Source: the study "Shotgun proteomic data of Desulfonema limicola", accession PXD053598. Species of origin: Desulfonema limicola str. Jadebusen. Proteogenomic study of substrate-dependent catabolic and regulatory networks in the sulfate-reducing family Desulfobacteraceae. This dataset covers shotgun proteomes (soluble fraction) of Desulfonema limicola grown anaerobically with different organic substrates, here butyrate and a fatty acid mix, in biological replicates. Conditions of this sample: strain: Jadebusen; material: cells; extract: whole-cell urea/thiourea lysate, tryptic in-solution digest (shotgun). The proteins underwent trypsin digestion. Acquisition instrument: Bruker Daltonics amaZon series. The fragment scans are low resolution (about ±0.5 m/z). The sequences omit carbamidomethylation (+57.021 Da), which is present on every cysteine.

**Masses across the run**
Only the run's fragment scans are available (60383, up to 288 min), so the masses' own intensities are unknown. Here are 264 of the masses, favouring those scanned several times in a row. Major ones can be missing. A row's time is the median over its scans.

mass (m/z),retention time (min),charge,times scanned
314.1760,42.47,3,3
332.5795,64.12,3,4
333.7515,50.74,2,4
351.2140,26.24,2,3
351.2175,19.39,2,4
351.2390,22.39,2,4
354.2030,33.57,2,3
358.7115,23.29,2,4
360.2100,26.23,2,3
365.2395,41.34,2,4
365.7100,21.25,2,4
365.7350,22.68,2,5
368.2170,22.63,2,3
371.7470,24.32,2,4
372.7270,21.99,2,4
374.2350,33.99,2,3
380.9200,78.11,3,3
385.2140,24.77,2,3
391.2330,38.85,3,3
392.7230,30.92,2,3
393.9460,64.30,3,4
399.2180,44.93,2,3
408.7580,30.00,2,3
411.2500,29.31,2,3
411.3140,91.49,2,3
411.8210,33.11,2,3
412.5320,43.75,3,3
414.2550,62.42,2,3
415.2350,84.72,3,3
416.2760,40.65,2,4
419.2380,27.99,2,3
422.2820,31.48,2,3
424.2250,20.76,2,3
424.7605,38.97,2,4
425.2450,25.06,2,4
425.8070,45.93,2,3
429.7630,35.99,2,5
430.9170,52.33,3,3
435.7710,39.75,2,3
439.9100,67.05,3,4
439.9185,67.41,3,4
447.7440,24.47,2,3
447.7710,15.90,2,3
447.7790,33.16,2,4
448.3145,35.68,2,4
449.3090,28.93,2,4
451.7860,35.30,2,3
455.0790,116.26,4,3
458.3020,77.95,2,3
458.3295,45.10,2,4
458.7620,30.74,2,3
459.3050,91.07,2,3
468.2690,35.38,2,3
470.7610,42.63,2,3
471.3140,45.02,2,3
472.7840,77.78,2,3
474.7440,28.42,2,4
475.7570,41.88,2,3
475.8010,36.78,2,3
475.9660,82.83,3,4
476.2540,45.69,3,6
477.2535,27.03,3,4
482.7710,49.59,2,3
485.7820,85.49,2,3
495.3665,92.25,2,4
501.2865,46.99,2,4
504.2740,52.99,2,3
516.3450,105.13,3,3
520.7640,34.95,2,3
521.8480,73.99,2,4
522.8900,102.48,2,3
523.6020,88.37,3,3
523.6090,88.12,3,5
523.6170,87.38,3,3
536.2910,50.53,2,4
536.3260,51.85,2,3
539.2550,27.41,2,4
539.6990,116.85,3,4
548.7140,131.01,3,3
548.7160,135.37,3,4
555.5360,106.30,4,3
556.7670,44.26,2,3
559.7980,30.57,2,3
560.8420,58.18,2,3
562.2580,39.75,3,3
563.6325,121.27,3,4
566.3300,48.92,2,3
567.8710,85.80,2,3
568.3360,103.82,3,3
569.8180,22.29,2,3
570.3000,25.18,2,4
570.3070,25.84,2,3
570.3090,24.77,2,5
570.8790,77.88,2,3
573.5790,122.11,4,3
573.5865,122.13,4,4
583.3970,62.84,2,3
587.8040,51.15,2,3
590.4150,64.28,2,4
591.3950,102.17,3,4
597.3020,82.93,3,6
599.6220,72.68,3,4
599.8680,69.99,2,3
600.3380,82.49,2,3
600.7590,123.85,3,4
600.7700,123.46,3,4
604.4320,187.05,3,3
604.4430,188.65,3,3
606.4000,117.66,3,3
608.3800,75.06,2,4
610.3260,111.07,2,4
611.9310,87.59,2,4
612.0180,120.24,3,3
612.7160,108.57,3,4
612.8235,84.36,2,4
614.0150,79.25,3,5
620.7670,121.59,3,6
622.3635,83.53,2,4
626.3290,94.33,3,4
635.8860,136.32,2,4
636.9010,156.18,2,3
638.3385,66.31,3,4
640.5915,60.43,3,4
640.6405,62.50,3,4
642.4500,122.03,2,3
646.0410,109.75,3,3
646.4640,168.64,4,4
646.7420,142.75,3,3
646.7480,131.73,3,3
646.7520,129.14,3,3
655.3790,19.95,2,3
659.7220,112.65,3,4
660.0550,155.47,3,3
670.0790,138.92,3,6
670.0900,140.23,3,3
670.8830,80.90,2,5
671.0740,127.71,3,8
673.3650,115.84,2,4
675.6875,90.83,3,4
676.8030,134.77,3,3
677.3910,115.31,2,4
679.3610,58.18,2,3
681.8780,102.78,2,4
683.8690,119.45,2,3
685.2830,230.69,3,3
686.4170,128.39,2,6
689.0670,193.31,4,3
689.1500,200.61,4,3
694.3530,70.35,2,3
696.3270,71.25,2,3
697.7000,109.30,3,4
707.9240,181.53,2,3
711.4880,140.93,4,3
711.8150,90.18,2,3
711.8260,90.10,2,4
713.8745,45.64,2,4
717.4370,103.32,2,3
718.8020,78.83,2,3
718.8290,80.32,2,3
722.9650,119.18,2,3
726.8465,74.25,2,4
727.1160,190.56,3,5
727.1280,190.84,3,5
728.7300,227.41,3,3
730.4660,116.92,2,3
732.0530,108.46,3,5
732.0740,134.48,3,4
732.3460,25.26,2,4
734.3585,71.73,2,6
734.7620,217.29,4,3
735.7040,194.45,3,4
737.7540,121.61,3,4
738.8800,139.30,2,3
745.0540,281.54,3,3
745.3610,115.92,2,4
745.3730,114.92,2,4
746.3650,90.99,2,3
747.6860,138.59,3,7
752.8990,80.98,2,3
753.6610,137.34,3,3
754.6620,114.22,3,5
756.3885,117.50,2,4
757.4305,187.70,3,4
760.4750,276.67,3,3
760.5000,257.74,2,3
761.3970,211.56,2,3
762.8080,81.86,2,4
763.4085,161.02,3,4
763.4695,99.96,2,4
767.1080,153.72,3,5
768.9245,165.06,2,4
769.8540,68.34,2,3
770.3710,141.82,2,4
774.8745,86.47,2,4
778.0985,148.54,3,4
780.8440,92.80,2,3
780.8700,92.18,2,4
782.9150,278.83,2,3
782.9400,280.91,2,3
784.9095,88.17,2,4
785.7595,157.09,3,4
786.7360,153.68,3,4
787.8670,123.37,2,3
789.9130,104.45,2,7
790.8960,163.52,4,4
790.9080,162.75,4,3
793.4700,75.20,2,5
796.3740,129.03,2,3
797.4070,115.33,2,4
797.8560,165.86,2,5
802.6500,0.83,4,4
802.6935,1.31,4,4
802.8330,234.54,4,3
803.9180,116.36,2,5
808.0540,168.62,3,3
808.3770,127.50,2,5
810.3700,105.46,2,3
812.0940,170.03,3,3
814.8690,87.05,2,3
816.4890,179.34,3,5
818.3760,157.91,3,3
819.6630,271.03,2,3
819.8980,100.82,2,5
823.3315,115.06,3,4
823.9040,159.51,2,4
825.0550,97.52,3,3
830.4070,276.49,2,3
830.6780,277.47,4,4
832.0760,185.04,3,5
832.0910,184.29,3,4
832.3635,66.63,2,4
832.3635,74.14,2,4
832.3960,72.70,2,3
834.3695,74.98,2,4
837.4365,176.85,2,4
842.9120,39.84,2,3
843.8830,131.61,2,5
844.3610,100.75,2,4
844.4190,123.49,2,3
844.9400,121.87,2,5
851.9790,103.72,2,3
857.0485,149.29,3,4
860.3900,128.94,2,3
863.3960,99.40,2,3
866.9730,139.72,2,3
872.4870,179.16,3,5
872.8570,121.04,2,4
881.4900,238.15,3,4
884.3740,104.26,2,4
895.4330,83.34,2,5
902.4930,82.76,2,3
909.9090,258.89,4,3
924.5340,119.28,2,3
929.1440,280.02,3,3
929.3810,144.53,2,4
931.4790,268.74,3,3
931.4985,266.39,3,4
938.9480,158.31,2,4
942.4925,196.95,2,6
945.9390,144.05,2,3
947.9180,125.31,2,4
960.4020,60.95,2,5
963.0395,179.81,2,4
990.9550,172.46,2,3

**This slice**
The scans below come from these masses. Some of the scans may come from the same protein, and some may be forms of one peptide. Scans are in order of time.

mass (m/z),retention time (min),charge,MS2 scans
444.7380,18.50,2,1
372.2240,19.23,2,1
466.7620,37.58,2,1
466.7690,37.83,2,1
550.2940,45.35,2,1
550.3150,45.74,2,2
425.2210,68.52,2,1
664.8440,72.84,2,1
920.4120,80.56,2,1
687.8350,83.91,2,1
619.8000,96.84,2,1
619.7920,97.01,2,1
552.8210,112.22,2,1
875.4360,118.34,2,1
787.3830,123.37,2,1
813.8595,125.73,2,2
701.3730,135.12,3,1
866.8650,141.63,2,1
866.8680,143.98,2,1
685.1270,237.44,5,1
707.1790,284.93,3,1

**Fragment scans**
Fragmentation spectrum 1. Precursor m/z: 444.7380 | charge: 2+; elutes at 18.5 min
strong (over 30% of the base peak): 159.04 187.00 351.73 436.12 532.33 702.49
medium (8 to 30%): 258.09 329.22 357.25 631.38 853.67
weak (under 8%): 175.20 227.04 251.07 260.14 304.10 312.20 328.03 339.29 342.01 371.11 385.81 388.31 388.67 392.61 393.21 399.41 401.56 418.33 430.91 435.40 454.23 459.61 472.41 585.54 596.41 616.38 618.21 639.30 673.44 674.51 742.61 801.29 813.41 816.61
Likeliest peptide: SVAVNNER (very strong)
From: Sulfite reductase, dissimilatory-type, subunit beta (dsrB, A0A975GFU4)
Interpreted peaks:
  702.49 y6
  187.00 b2
  159.04 a2
  532.33 y4
  351.73 y6^2
  436.12 prec-H2O^2
  631.38 y5
  357.25 b4
  258.09 b3
  329.22 a4
  401.56 y7^2
  418.33 y3

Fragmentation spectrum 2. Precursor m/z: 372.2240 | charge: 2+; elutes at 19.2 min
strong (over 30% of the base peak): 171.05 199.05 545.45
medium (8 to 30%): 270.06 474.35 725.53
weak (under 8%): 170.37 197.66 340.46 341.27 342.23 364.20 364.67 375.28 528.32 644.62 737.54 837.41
Likeliest peptide: VVAVGNGK (very strong)
From: Co-chaperonin GroES (groS, A0A975BDD1)
Interpreted peaks:
  545.45 y6
  199.05 b2
  171.05 a2
  270.06 b3
  474.35 y5
  364.20 prec-NH3^2
  341.27 a4

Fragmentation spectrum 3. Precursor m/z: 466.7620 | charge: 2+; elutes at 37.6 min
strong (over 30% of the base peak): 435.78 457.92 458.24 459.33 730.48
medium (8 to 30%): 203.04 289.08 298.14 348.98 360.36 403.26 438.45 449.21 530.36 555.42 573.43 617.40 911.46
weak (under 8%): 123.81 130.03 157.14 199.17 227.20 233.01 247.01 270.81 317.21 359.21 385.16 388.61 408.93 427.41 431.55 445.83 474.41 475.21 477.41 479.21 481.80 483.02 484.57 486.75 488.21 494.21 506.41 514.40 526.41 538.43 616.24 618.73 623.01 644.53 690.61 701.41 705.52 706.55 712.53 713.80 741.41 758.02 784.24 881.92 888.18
Likeliest peptide: TTLSAVANR (very strong)
From: Phosphoenolpyruvate carboxykinase (ATP) (pckA, A0A975GEF4)
Interpreted peaks:
  457.92 prec-H2O^2
  730.48 y7
  459.33 y4
  617.40 y6
  298.14 b3-H2O
  203.04 b2
  530.36 y5
  360.36 y3
  289.08 y2
  403.26 b4
  555.42 b6-H2O
  573.43 b6
  385.16 b4-H2O
  741.41 b8-NH3
  712.53 y7-H2O
  644.53 b7
  157.14 y1-H2O

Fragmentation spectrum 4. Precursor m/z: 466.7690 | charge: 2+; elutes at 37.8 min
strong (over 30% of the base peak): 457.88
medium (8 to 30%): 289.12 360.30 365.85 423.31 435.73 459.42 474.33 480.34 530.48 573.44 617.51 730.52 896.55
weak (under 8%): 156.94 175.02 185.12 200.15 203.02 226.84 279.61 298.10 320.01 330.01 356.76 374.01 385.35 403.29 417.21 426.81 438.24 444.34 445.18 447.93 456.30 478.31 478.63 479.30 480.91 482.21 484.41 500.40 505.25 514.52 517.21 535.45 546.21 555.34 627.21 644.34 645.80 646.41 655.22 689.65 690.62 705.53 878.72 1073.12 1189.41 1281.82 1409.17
Same precursor as scan 3 and at about the same time. Recurring here: scan 3's b6, b7, y2, y3, y4, y5, y6 and y7.
Likeliest peptide: TTLSAVANR (very strong)
From: Phosphoenolpyruvate carboxykinase (ATP) (pckA, A0A975GEF4)
Interpreted peaks:
  457.88 prec-H2O^2
  459.42 y4
  530.48 y5
  617.51 y6
  360.30 y3
  730.52 y7
  289.12 y2
  573.44 b6
  365.85 y7^2
  474.33 b5
  456.30 b5-H2O
  203.02 b2
  403.29 b4
  385.35 b4-H2O
  644.34 b7
  185.12 b2-H2O
  555.34 b6-H2O

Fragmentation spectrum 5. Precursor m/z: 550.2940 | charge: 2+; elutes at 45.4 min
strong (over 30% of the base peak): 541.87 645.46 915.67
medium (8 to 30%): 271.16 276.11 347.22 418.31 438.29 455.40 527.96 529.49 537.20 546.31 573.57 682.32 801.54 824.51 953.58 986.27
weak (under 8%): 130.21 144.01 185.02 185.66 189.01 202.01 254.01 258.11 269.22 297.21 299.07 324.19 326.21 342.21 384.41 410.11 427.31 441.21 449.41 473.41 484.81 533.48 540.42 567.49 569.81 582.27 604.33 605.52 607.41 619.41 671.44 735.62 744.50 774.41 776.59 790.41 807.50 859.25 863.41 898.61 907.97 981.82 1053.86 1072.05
Likeliest peptide: LANGVVQAAEK (very strong)
From: Succinate--CoA ligase [ADP-forming] subunit beta (sucC, A0A975GFP1)
Interpreted peaks:
  915.67 y9
  645.46 y6
  455.40 b5
  438.29 b5-NH3
  682.32 b7
  546.31 y5
  418.31 y4
  801.54 y8
  824.51 b9
  271.16 a3
  347.22 y3
  276.11 y2
  953.58 b10
  427.31 a5
  744.50 y7
  807.50 b9-NH3
  898.61 y9-NH3
  130.21 y1-NH3

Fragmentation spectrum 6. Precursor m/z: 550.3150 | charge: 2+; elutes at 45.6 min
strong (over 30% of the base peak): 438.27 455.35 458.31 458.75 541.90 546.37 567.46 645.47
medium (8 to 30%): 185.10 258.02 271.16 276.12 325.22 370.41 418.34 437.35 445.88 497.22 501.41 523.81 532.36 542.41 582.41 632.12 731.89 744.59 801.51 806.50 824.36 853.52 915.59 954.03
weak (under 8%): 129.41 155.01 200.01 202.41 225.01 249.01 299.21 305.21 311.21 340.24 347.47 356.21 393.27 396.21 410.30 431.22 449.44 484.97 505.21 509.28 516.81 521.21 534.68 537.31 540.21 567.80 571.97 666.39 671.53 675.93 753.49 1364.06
The same precursor as scan 5 and at about the same time. The peaks in common include scan 5's y2, y3, y4, y5, y6, y7, y8 and y9.
Likeliest peptide: LANGVVQAAEK (very strong)
From: Succinate--CoA ligase [ADP-forming] subunit beta (sucC, A0A975GFP1)
Interpreted peaks:
  645.47 y6
  455.35 b5
  438.27 b5-NH3
  458.31 y9^2
  546.37 y5
  915.59 y9
  801.51 y8
  418.34 y4
  185.10 b2
  271.16 a3
  806.50 b9-H2O
  276.12 y2
  744.59 y7
  437.35 b5-H2O
  537.31 b6-NH3
  753.49 b8
  449.44 y9-H2O^2
  347.47 y3
  484.97 y10-H2O^2
  299.21 b3
  356.21 b4

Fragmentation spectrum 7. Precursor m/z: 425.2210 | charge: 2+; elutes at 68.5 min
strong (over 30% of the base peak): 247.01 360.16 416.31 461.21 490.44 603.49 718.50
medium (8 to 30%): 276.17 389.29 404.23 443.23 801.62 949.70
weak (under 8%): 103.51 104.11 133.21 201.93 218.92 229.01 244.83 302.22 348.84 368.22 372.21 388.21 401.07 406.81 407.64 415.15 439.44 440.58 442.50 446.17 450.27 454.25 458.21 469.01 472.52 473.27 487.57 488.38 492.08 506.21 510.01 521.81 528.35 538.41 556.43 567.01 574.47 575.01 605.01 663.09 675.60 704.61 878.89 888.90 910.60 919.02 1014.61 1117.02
Likeliest peptide: MDITLTR (very strong)
From: Phosphoenolpyruvate carboxykinase (ATP) (pckA, A0A975GEF4)
Interpreted peaks:
  490.44 y4
  416.31 prec-H2O^2
  247.01 b2
  603.49 y5
  360.16 b3
  718.50 y6
  461.21 b4
  389.29 y3
  276.17 y2
  443.23 b4-H2O
  556.43 b5-H2O
  574.47 b5
  229.01 b2-H2O
  372.21 y3-NH3
  473.27 y4-NH3

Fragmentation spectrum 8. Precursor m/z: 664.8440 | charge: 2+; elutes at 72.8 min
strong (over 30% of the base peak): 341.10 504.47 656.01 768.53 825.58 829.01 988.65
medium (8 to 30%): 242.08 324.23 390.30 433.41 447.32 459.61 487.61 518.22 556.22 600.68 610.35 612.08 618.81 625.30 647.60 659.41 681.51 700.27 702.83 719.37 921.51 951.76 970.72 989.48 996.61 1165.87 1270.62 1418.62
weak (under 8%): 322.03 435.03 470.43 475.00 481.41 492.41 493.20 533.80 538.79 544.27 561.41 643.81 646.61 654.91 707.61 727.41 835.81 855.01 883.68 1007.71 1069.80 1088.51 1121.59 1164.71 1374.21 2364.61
Likeliest peptide: AGLVYGSAYGGSVK (very strong)
From: Phosphoenolpyruvate carboxykinase (ATP) (pckA, A0A975GEF4)
Interpreted peaks:
  988.65 y10
  825.58 y9
  656.01 prec-H2O^2
  504.47 b5
  768.53 y8
  341.10 b4 or y7^2
  996.61 b11
  610.35 y6
  447.32 y5
  719.37 b8
  324.23 b4-NH3
  390.30 y4
  989.48 y10 iso1
  242.08 b3
  681.51 y7
  921.51 b10-H2O
  561.41 b6
  1069.80 y11-H2O
  1164.71 b13-H2O

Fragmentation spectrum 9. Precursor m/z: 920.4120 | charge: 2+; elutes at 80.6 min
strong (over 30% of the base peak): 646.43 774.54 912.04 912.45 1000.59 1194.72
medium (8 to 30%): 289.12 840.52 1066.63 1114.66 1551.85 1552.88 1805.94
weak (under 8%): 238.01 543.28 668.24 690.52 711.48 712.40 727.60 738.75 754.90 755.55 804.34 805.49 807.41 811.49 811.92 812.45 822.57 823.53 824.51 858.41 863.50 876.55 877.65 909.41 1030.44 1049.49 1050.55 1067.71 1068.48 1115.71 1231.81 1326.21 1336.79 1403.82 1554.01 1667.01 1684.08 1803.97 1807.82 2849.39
Likeliest peptide: AFISSGYNPEKPMENR (very strong)
From: Sulfite reductase, dissimilatory-type, subunit beta (dsrB, A0A975GFU4)
Interpreted peaks:
  646.43 y5
  1000.59 y8
  774.54 y6
  1194.72 b11
  840.52 b8
  289.12 y2
  1066.63 b10
  1114.66 y9
  1551.85 b14
  1067.71 b10 iso1
  1115.71 y9 iso1
  711.48 y12^2
  754.90 y13^2
  812.45 a8
  823.53 b8-NH3
  811.49 y14^2
  822.57 b8-H2O
  1049.49 b10-NH3
  824.51 b8-NH3 iso1
  1050.55 b10-NH3 iso1
  1403.82 y12-H2O

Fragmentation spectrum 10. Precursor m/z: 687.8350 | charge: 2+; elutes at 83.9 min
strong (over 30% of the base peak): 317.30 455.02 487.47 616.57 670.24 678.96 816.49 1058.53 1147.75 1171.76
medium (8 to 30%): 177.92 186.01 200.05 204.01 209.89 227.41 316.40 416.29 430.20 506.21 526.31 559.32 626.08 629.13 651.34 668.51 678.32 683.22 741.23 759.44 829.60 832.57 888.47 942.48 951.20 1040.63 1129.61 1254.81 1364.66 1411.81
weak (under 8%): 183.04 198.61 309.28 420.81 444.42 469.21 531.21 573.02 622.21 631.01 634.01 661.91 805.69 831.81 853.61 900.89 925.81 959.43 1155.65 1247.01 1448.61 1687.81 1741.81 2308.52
Likeliest peptide: NLSDEEAEAVIGK (very strong)
From: Catalase (katA, A0A975BAE3)
Interpreted peaks:
  1147.75 y11
  678.96 prec-H2O^2
  1058.53 b10
  1171.76 b11
  317.30 y3
  670.24 b6-H2O
  616.57 y6
  487.47 y5
  816.49 y8
  204.01 y2
  200.05 a2
  416.29 y4
  559.32 b5
  741.23 b7-H2O
  186.01 y2-H2O
  1040.63 b10-H2O
  942.48 b9-NH3
  1129.61 y11-H2O
  759.44 b7
  430.20 b4
  888.47 b8
  531.21 a5
  959.43 b9
  469.21 y5-H2O
  631.01 y12^2

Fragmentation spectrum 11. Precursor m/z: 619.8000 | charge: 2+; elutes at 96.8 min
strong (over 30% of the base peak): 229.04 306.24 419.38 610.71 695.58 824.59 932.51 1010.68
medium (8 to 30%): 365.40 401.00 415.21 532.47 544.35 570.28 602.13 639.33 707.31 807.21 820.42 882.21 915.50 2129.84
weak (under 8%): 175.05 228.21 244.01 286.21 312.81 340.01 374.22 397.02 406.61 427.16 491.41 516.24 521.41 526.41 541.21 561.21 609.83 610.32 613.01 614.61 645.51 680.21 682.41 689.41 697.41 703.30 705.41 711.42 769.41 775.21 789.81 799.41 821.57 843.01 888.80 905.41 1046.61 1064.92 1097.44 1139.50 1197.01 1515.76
Likeliest peptide: VEGEEYLIMR (very strong)
From: Co-chaperonin GroES (groS, A0A975BDD1)
Interpreted peaks:
  1010.68 y8
  610.71 prec-H2O^2
  229.04 b2
  419.38 y3
  306.24 y2
  695.58 y5
  824.59 y6
  532.47 y4
  707.31 b6
  820.42 b7
  415.21 b4
  570.28 y9^2
  915.50 b8-H2O
  544.35 b5
  1139.50 y9
  821.57 b7 iso1
  689.41 b6-H2O
  516.24 a5
  175.05 y1
  526.41 b5-H2O
  1046.61 b9-H2O
  286.21 b3

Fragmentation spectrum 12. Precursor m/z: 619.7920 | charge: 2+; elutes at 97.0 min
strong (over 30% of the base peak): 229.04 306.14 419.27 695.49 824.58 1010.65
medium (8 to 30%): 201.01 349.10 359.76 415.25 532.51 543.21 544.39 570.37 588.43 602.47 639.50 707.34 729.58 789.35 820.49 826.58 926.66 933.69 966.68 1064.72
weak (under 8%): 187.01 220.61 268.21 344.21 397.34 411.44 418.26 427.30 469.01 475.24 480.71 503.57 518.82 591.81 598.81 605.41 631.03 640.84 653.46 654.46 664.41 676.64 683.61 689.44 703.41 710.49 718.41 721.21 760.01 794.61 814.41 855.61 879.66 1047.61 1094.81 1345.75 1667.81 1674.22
Same precursor as scan 11 and at about the same time. The peaks in common include scan 11's b7, y2, y3, y4, y5, y6, y8 and y9^2.
Likeliest peptide: VEGEEYLIMR (very strong)
From: Co-chaperonin GroES (groS, A0A975BDD1)
Interpreted peaks:
  1010.65 y8
  419.27 y3
  306.14 y2
  824.58 y6
  229.04 b2
  695.49 y5
  415.25 b4
  532.51 y4
  820.49 b7
  201.01 a2
  544.39 b5
  707.34 b6
  1064.72 b9
  570.37 y9^2
  933.69 b8
  689.44 b6-H2O
  397.34 b4-H2O
  268.21 b3-H2O

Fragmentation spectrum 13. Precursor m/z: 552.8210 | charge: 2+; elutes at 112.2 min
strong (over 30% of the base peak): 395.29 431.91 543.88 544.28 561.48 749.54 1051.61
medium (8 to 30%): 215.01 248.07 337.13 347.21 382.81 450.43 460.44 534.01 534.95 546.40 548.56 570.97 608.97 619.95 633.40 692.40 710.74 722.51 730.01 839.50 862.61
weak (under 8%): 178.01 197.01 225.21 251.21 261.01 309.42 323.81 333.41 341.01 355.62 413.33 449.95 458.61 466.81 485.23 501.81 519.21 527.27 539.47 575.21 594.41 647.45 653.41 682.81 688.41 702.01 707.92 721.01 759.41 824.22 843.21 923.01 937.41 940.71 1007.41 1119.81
Likeliest peptide: EILGMTLVTK (very strong)
From: Succinate--CoA ligase [ADP-forming] subunit beta (sucC, A0A975GFP1)
Interpreted peaks:
  561.48 y5
  431.91 y8^2
  543.88 prec-H2O^2
  749.54 y7
  395.29 b4-H2O
  839.50 b8-H2O
  862.61 y8
  692.40 y6
  215.01 a2
  460.44 y4
  248.07 y2
  347.21 y3
  413.33 b4
  225.21 b2-H2O

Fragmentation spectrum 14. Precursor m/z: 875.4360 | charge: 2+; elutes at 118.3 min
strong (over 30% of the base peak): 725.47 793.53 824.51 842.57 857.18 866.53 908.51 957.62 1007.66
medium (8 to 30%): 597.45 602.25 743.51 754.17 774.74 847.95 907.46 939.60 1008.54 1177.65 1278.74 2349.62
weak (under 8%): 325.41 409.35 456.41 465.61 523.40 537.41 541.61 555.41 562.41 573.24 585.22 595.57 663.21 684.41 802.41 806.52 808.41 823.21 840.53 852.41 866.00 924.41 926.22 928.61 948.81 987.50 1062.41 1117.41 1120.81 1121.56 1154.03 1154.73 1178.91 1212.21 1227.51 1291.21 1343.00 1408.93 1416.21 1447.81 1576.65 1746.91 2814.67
Likeliest peptide: LAGTETGIVDPVSTFSR (very strong)
From: Phosphoenolpyruvate carboxykinase (ATP) (pckA, A0A975GEF4)
Interpreted peaks:
  908.51 y8
  957.62 b10
  793.53 y7
  866.53 prec-H2O^2
  824.51 b9-H2O
  725.47 b8-H2O
  1007.66 y9
  842.57 b9
  743.51 b8
  939.60 b10-H2O
  1008.54 y9 iso1
  1278.74 y12
  1177.65 y11
  597.45 y5
  774.74 y15-H2O^2
  409.35 y3
  555.41 b6-H2O
  1120.81 y10
  573.24 b6
  325.41 b4-H2O

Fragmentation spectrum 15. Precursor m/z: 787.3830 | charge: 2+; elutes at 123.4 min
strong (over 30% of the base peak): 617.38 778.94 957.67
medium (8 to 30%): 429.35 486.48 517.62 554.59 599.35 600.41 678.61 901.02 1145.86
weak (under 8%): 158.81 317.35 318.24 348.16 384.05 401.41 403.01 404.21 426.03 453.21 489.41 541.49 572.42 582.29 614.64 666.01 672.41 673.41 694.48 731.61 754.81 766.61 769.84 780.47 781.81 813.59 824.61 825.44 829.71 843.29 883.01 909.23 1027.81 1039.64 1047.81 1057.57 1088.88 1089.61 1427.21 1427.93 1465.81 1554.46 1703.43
Likeliest peptide: WGGQGMPETISLAVK (very strong)
From: Acyl-CoA dehydrogenase (acdA4, A0A975BB68)
Interpreted peaks:
  957.67 y9
  617.38 b6
  600.41 b6-NH3
  599.35 b6-H2O
  1145.86 y11
  517.62 y5
  486.48 b5
  429.35 b4
  1427.93 b14
  825.44 b8-H2O
  1088.88 y10
  694.48 y14^2
  1039.64 b10-H2O
  1057.57 b10
  401.41 a4
  666.01 y13^2
  731.61 y7
  317.35 y3

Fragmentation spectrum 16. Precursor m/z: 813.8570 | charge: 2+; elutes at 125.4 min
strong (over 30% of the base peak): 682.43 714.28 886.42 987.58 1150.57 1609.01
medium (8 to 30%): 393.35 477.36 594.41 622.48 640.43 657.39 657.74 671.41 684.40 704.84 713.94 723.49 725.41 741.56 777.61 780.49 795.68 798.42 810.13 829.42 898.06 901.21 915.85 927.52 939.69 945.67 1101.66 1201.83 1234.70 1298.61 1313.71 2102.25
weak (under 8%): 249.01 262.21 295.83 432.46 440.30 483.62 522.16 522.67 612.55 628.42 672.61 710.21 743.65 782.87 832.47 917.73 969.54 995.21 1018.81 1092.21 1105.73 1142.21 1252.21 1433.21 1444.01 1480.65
Likeliest peptide: SILYYTGFCEDMK (very strong)
From: Acyl-CoA dehydrogenase (acdA4, A0A975BB68)
Interpreted peaks:
  886.42 y7
  714.28 y11^2
  987.58 y8
  682.43 y5
  1150.57 y9
  945.67 b8
  723.49 b6-H2O
  640.43 b5
  622.48 b5-H2O
  741.56 b6
  927.52 b8-H2O
  798.42 b7
  477.36 b4
  780.49 b7-H2O
  393.35 y3
  1313.71 y10
  829.42 y6
  657.74 y10^2
  1234.70 b10
  612.55 a5
  969.54 y8-H2O
  1480.65 b12
  917.73 a8
  1105.73 b9

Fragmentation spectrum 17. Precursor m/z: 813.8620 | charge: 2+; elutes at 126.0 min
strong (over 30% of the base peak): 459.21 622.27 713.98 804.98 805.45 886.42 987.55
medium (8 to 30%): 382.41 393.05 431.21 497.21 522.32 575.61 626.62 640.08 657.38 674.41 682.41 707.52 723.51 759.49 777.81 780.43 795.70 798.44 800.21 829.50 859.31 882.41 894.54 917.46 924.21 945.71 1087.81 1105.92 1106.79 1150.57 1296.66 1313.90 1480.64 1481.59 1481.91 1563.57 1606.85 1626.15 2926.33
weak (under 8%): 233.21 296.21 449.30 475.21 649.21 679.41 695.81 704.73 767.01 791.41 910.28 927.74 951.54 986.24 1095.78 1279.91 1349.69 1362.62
Same precursor as scan 16. Shared peaks include scan 16's y5, y6, y7, y8, y9, y10, y10^2 and y11^2.
Likeliest peptide: SILYYTGFCEDMK (very strong)
From: Acyl-CoA dehydrogenase (acdA4, A0A975BB68)
Interpreted peaks:
  886.42 y7
  804.98 prec-H2O^2
  713.98 y11^2
  987.55 y8
  459.21 b4-H2O
  622.27 b5-H2O
  682.41 y5
  1150.57 y9
  657.38 y10^2
  798.44 b7
  829.50 y6
  1313.90 y10
  522.32 y4
  393.05 y3
  723.51 b6-H2O
  1296.66 y10-NH3
  780.43 b7-H2O
  945.71 b8
  1480.64 b12
  1481.59 b12 iso1
  704.73 y11-H2O^2
  927.74 b8-H2O
  449.30 a4
  296.21 b3-H2O
  1349.69 b11

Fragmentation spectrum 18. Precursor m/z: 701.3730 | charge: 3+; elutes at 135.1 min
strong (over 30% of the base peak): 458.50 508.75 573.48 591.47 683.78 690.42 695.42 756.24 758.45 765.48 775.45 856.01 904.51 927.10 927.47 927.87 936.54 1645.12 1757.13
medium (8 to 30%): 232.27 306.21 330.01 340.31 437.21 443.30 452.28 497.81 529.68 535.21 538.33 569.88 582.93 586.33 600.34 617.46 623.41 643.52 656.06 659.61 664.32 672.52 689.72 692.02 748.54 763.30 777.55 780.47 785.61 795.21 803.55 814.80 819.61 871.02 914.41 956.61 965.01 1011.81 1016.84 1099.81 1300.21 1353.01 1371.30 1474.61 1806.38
Likeliest peptide: ITHIYEGTNGIQAMDLLGR (very strong)
From: Acyl-CoA dehydrogenase (acdA4, A0A975BB68)
Interpreted peaks:
  695.42 prec-H2O^3
  1645.12 b15
  765.48 b14^2
  458.50 y4
  927.10 b17-H2O^2
  775.45 y7
  591.47 b11-H2O^2
  573.48 y5
  508.75 y9^2
  232.27 y2
  452.28 y8^2
  819.61 y15^2
  1474.61 y14
  1016.84 y9

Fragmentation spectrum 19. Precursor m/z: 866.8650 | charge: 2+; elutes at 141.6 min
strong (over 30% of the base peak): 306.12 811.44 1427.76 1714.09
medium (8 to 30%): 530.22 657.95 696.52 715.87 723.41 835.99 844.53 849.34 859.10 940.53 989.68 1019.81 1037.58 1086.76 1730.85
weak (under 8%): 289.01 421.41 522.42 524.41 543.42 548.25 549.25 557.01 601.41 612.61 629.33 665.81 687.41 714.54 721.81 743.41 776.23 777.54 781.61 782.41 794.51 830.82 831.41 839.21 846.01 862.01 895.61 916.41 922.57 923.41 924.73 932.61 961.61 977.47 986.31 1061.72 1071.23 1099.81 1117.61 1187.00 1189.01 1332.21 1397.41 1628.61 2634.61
Likeliest peptide: ATMDEVFKDFQDMR (very strong)
From: Sulfite reductase, dissimilatory-type, subunit beta (dsrB, A0A975GFU4)
Interpreted peaks:
  1427.76 b12
  306.12 y2
  811.44 y6
  1037.58 b9
  696.52 y5
  657.95 y10^2
  530.22 b5-H2O
  1086.76 y8
  1019.81 b9-H2O
  421.41 y3
  714.54 b12^2
  629.33 b6-H2O
  831.41 y13^2
  548.25 b5
  777.54 b7-NH3

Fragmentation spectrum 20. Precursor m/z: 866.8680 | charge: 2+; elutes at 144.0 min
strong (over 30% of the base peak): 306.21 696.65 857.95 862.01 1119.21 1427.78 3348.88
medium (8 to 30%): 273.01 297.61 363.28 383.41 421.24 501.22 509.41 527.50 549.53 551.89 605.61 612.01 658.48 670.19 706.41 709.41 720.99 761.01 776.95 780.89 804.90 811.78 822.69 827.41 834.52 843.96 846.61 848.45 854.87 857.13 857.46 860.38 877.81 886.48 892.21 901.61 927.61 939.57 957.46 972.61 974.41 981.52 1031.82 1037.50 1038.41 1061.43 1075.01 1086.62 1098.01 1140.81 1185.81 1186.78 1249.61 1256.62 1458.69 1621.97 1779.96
The same precursor as scan 19, but 2 min later. Shared peaks include that scan's b9, b12, y2, y3, y5 and y8.
Likeliest peptide: ATMDEVFKDFQDMR (very strong)
From: Sulfite reductase, dissimilatory-type, subunit beta (dsrB, A0A975GFU4)
Interpreted peaks:
  857.95 prec-H2O^2
  306.21 y2
  1427.78 b12
  696.65 y5
  780.89 y12^2
  1037.50 b9
  549.53 y4
  939.57 y7
  1038.41 b9 iso1
  421.24 y3
  1086.62 y8
  1185.81 y9
  822.69 y13-H2O^2
  1186.78 y9 iso1

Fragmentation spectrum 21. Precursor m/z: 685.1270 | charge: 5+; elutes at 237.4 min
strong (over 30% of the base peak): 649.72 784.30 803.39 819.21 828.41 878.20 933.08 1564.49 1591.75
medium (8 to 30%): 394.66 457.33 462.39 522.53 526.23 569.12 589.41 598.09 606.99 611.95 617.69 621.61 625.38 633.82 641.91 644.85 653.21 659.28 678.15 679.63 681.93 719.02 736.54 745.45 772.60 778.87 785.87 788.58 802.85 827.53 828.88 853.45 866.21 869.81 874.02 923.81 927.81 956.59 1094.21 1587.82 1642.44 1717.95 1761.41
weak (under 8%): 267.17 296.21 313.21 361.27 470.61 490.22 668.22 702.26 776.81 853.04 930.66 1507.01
Likeliest peptide: FFDKCELEFTHHLIDDFRDPAYYTWR (very strong)
From: Sulfite reductase, dissimilatory-type, subunit beta (dsrB, A0A975GFU4)
Interpreted peaks:
  1564.49 y24^2
  828.41 y19^3
  1591.75 b12
  659.28 b10^2
  462.39 y3
  1717.95 y13
  956.59 y7
  681.93 prec-H2O^5
  1587.82 y12-NH3
  606.99 b14^3
  569.12 b13^3
  866.21 y20^3
  745.45 y11^2
  625.38 y4
  788.58 y5
  827.53 b6
  313.21 y4^2
  267.17 a2
  361.27 y2
  1507.01 y23^2
  853.04 b13^2

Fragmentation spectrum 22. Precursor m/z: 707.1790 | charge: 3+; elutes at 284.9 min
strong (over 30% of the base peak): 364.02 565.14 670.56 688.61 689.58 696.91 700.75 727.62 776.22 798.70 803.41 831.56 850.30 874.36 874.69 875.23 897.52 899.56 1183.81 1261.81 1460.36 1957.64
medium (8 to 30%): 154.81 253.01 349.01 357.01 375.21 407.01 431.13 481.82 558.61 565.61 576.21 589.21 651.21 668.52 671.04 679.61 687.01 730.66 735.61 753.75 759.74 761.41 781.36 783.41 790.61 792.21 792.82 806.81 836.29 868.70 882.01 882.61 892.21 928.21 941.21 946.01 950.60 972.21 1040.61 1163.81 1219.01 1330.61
Likeliest peptide: no peptide assigned

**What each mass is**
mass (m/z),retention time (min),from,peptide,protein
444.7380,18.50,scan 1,SVAVNNER,dsrB
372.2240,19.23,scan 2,VVAVGNGK,groS
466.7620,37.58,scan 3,TTLSAVANR,pckA
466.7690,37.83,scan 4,TTLSAVANR,pckA
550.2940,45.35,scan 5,LANGVVQAAEK,sucC
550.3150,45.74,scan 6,LANGVVQAAEK,sucC
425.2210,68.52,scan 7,MDITLTR,pckA
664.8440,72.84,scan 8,AGLVYGSAYGGSVK,pckA
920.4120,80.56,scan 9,AFISSGYNPEKPMENR,dsrB
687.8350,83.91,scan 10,NLSDEEAEAVIGK,katA
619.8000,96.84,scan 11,VEGEEYLIMR,groS
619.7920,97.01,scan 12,VEGEEYLIMR,groS
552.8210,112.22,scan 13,EILGMTLVTK,sucC
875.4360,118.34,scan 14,LAGTETGIVDPVSTFSR,pckA
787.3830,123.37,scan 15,WGGQGMPETISLAVK,acdA4
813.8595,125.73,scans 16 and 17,SILYYTGFCEDMK,acdA4
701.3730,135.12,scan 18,ITHIYEGTNGIQAMDLLGR,acdA4
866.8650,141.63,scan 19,ATMDEVFKDFQDMR,dsrB
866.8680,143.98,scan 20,ATMDEVFKDFQDMR,dsrB
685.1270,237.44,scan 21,FFDKCELEFTHHLIDDFRDPAYYTWR,dsrB
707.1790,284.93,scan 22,no label,-

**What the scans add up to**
- Scans 1, 9, 19, 20 and 21: 4 peptides of Sulfite reductase, dissimilatory-type, subunit beta (dsrB, A0A975GFU4). These scans cover residues 2-17, 164-177, 250-257 and 349-374 of its 381 residues.
- Scans 2, 11 and 12: 2 peptides of Co-chaperonin GroES (groS, A0A975BDD1). These scans cover residues 40-47 and 77-86 of its 95 residues.
- Scans 3, 4, 7, 8 and 14: 4 peptides of Phosphoenolpyruvate carboxykinase (ATP) (pckA, A0A975GEF4). These scans cover residues 195-208, 251-259, 393-409 and 456-462 of its 547 residues.
- Scans 5, 6 and 13: 2 peptides of Succinate--CoA ligase [ADP-forming] subunit beta (sucC, A0A975GFP1). These scans cover residues 75-84 and 329-339 of its 387 residues.
- Scans 15, 16, 17 and 18: 3 peptides of Acyl-CoA dehydrogenase (acdA4, A0A975BB68). These scans cover residues 99-113, 363-375 and 437-455 of its 604 residues.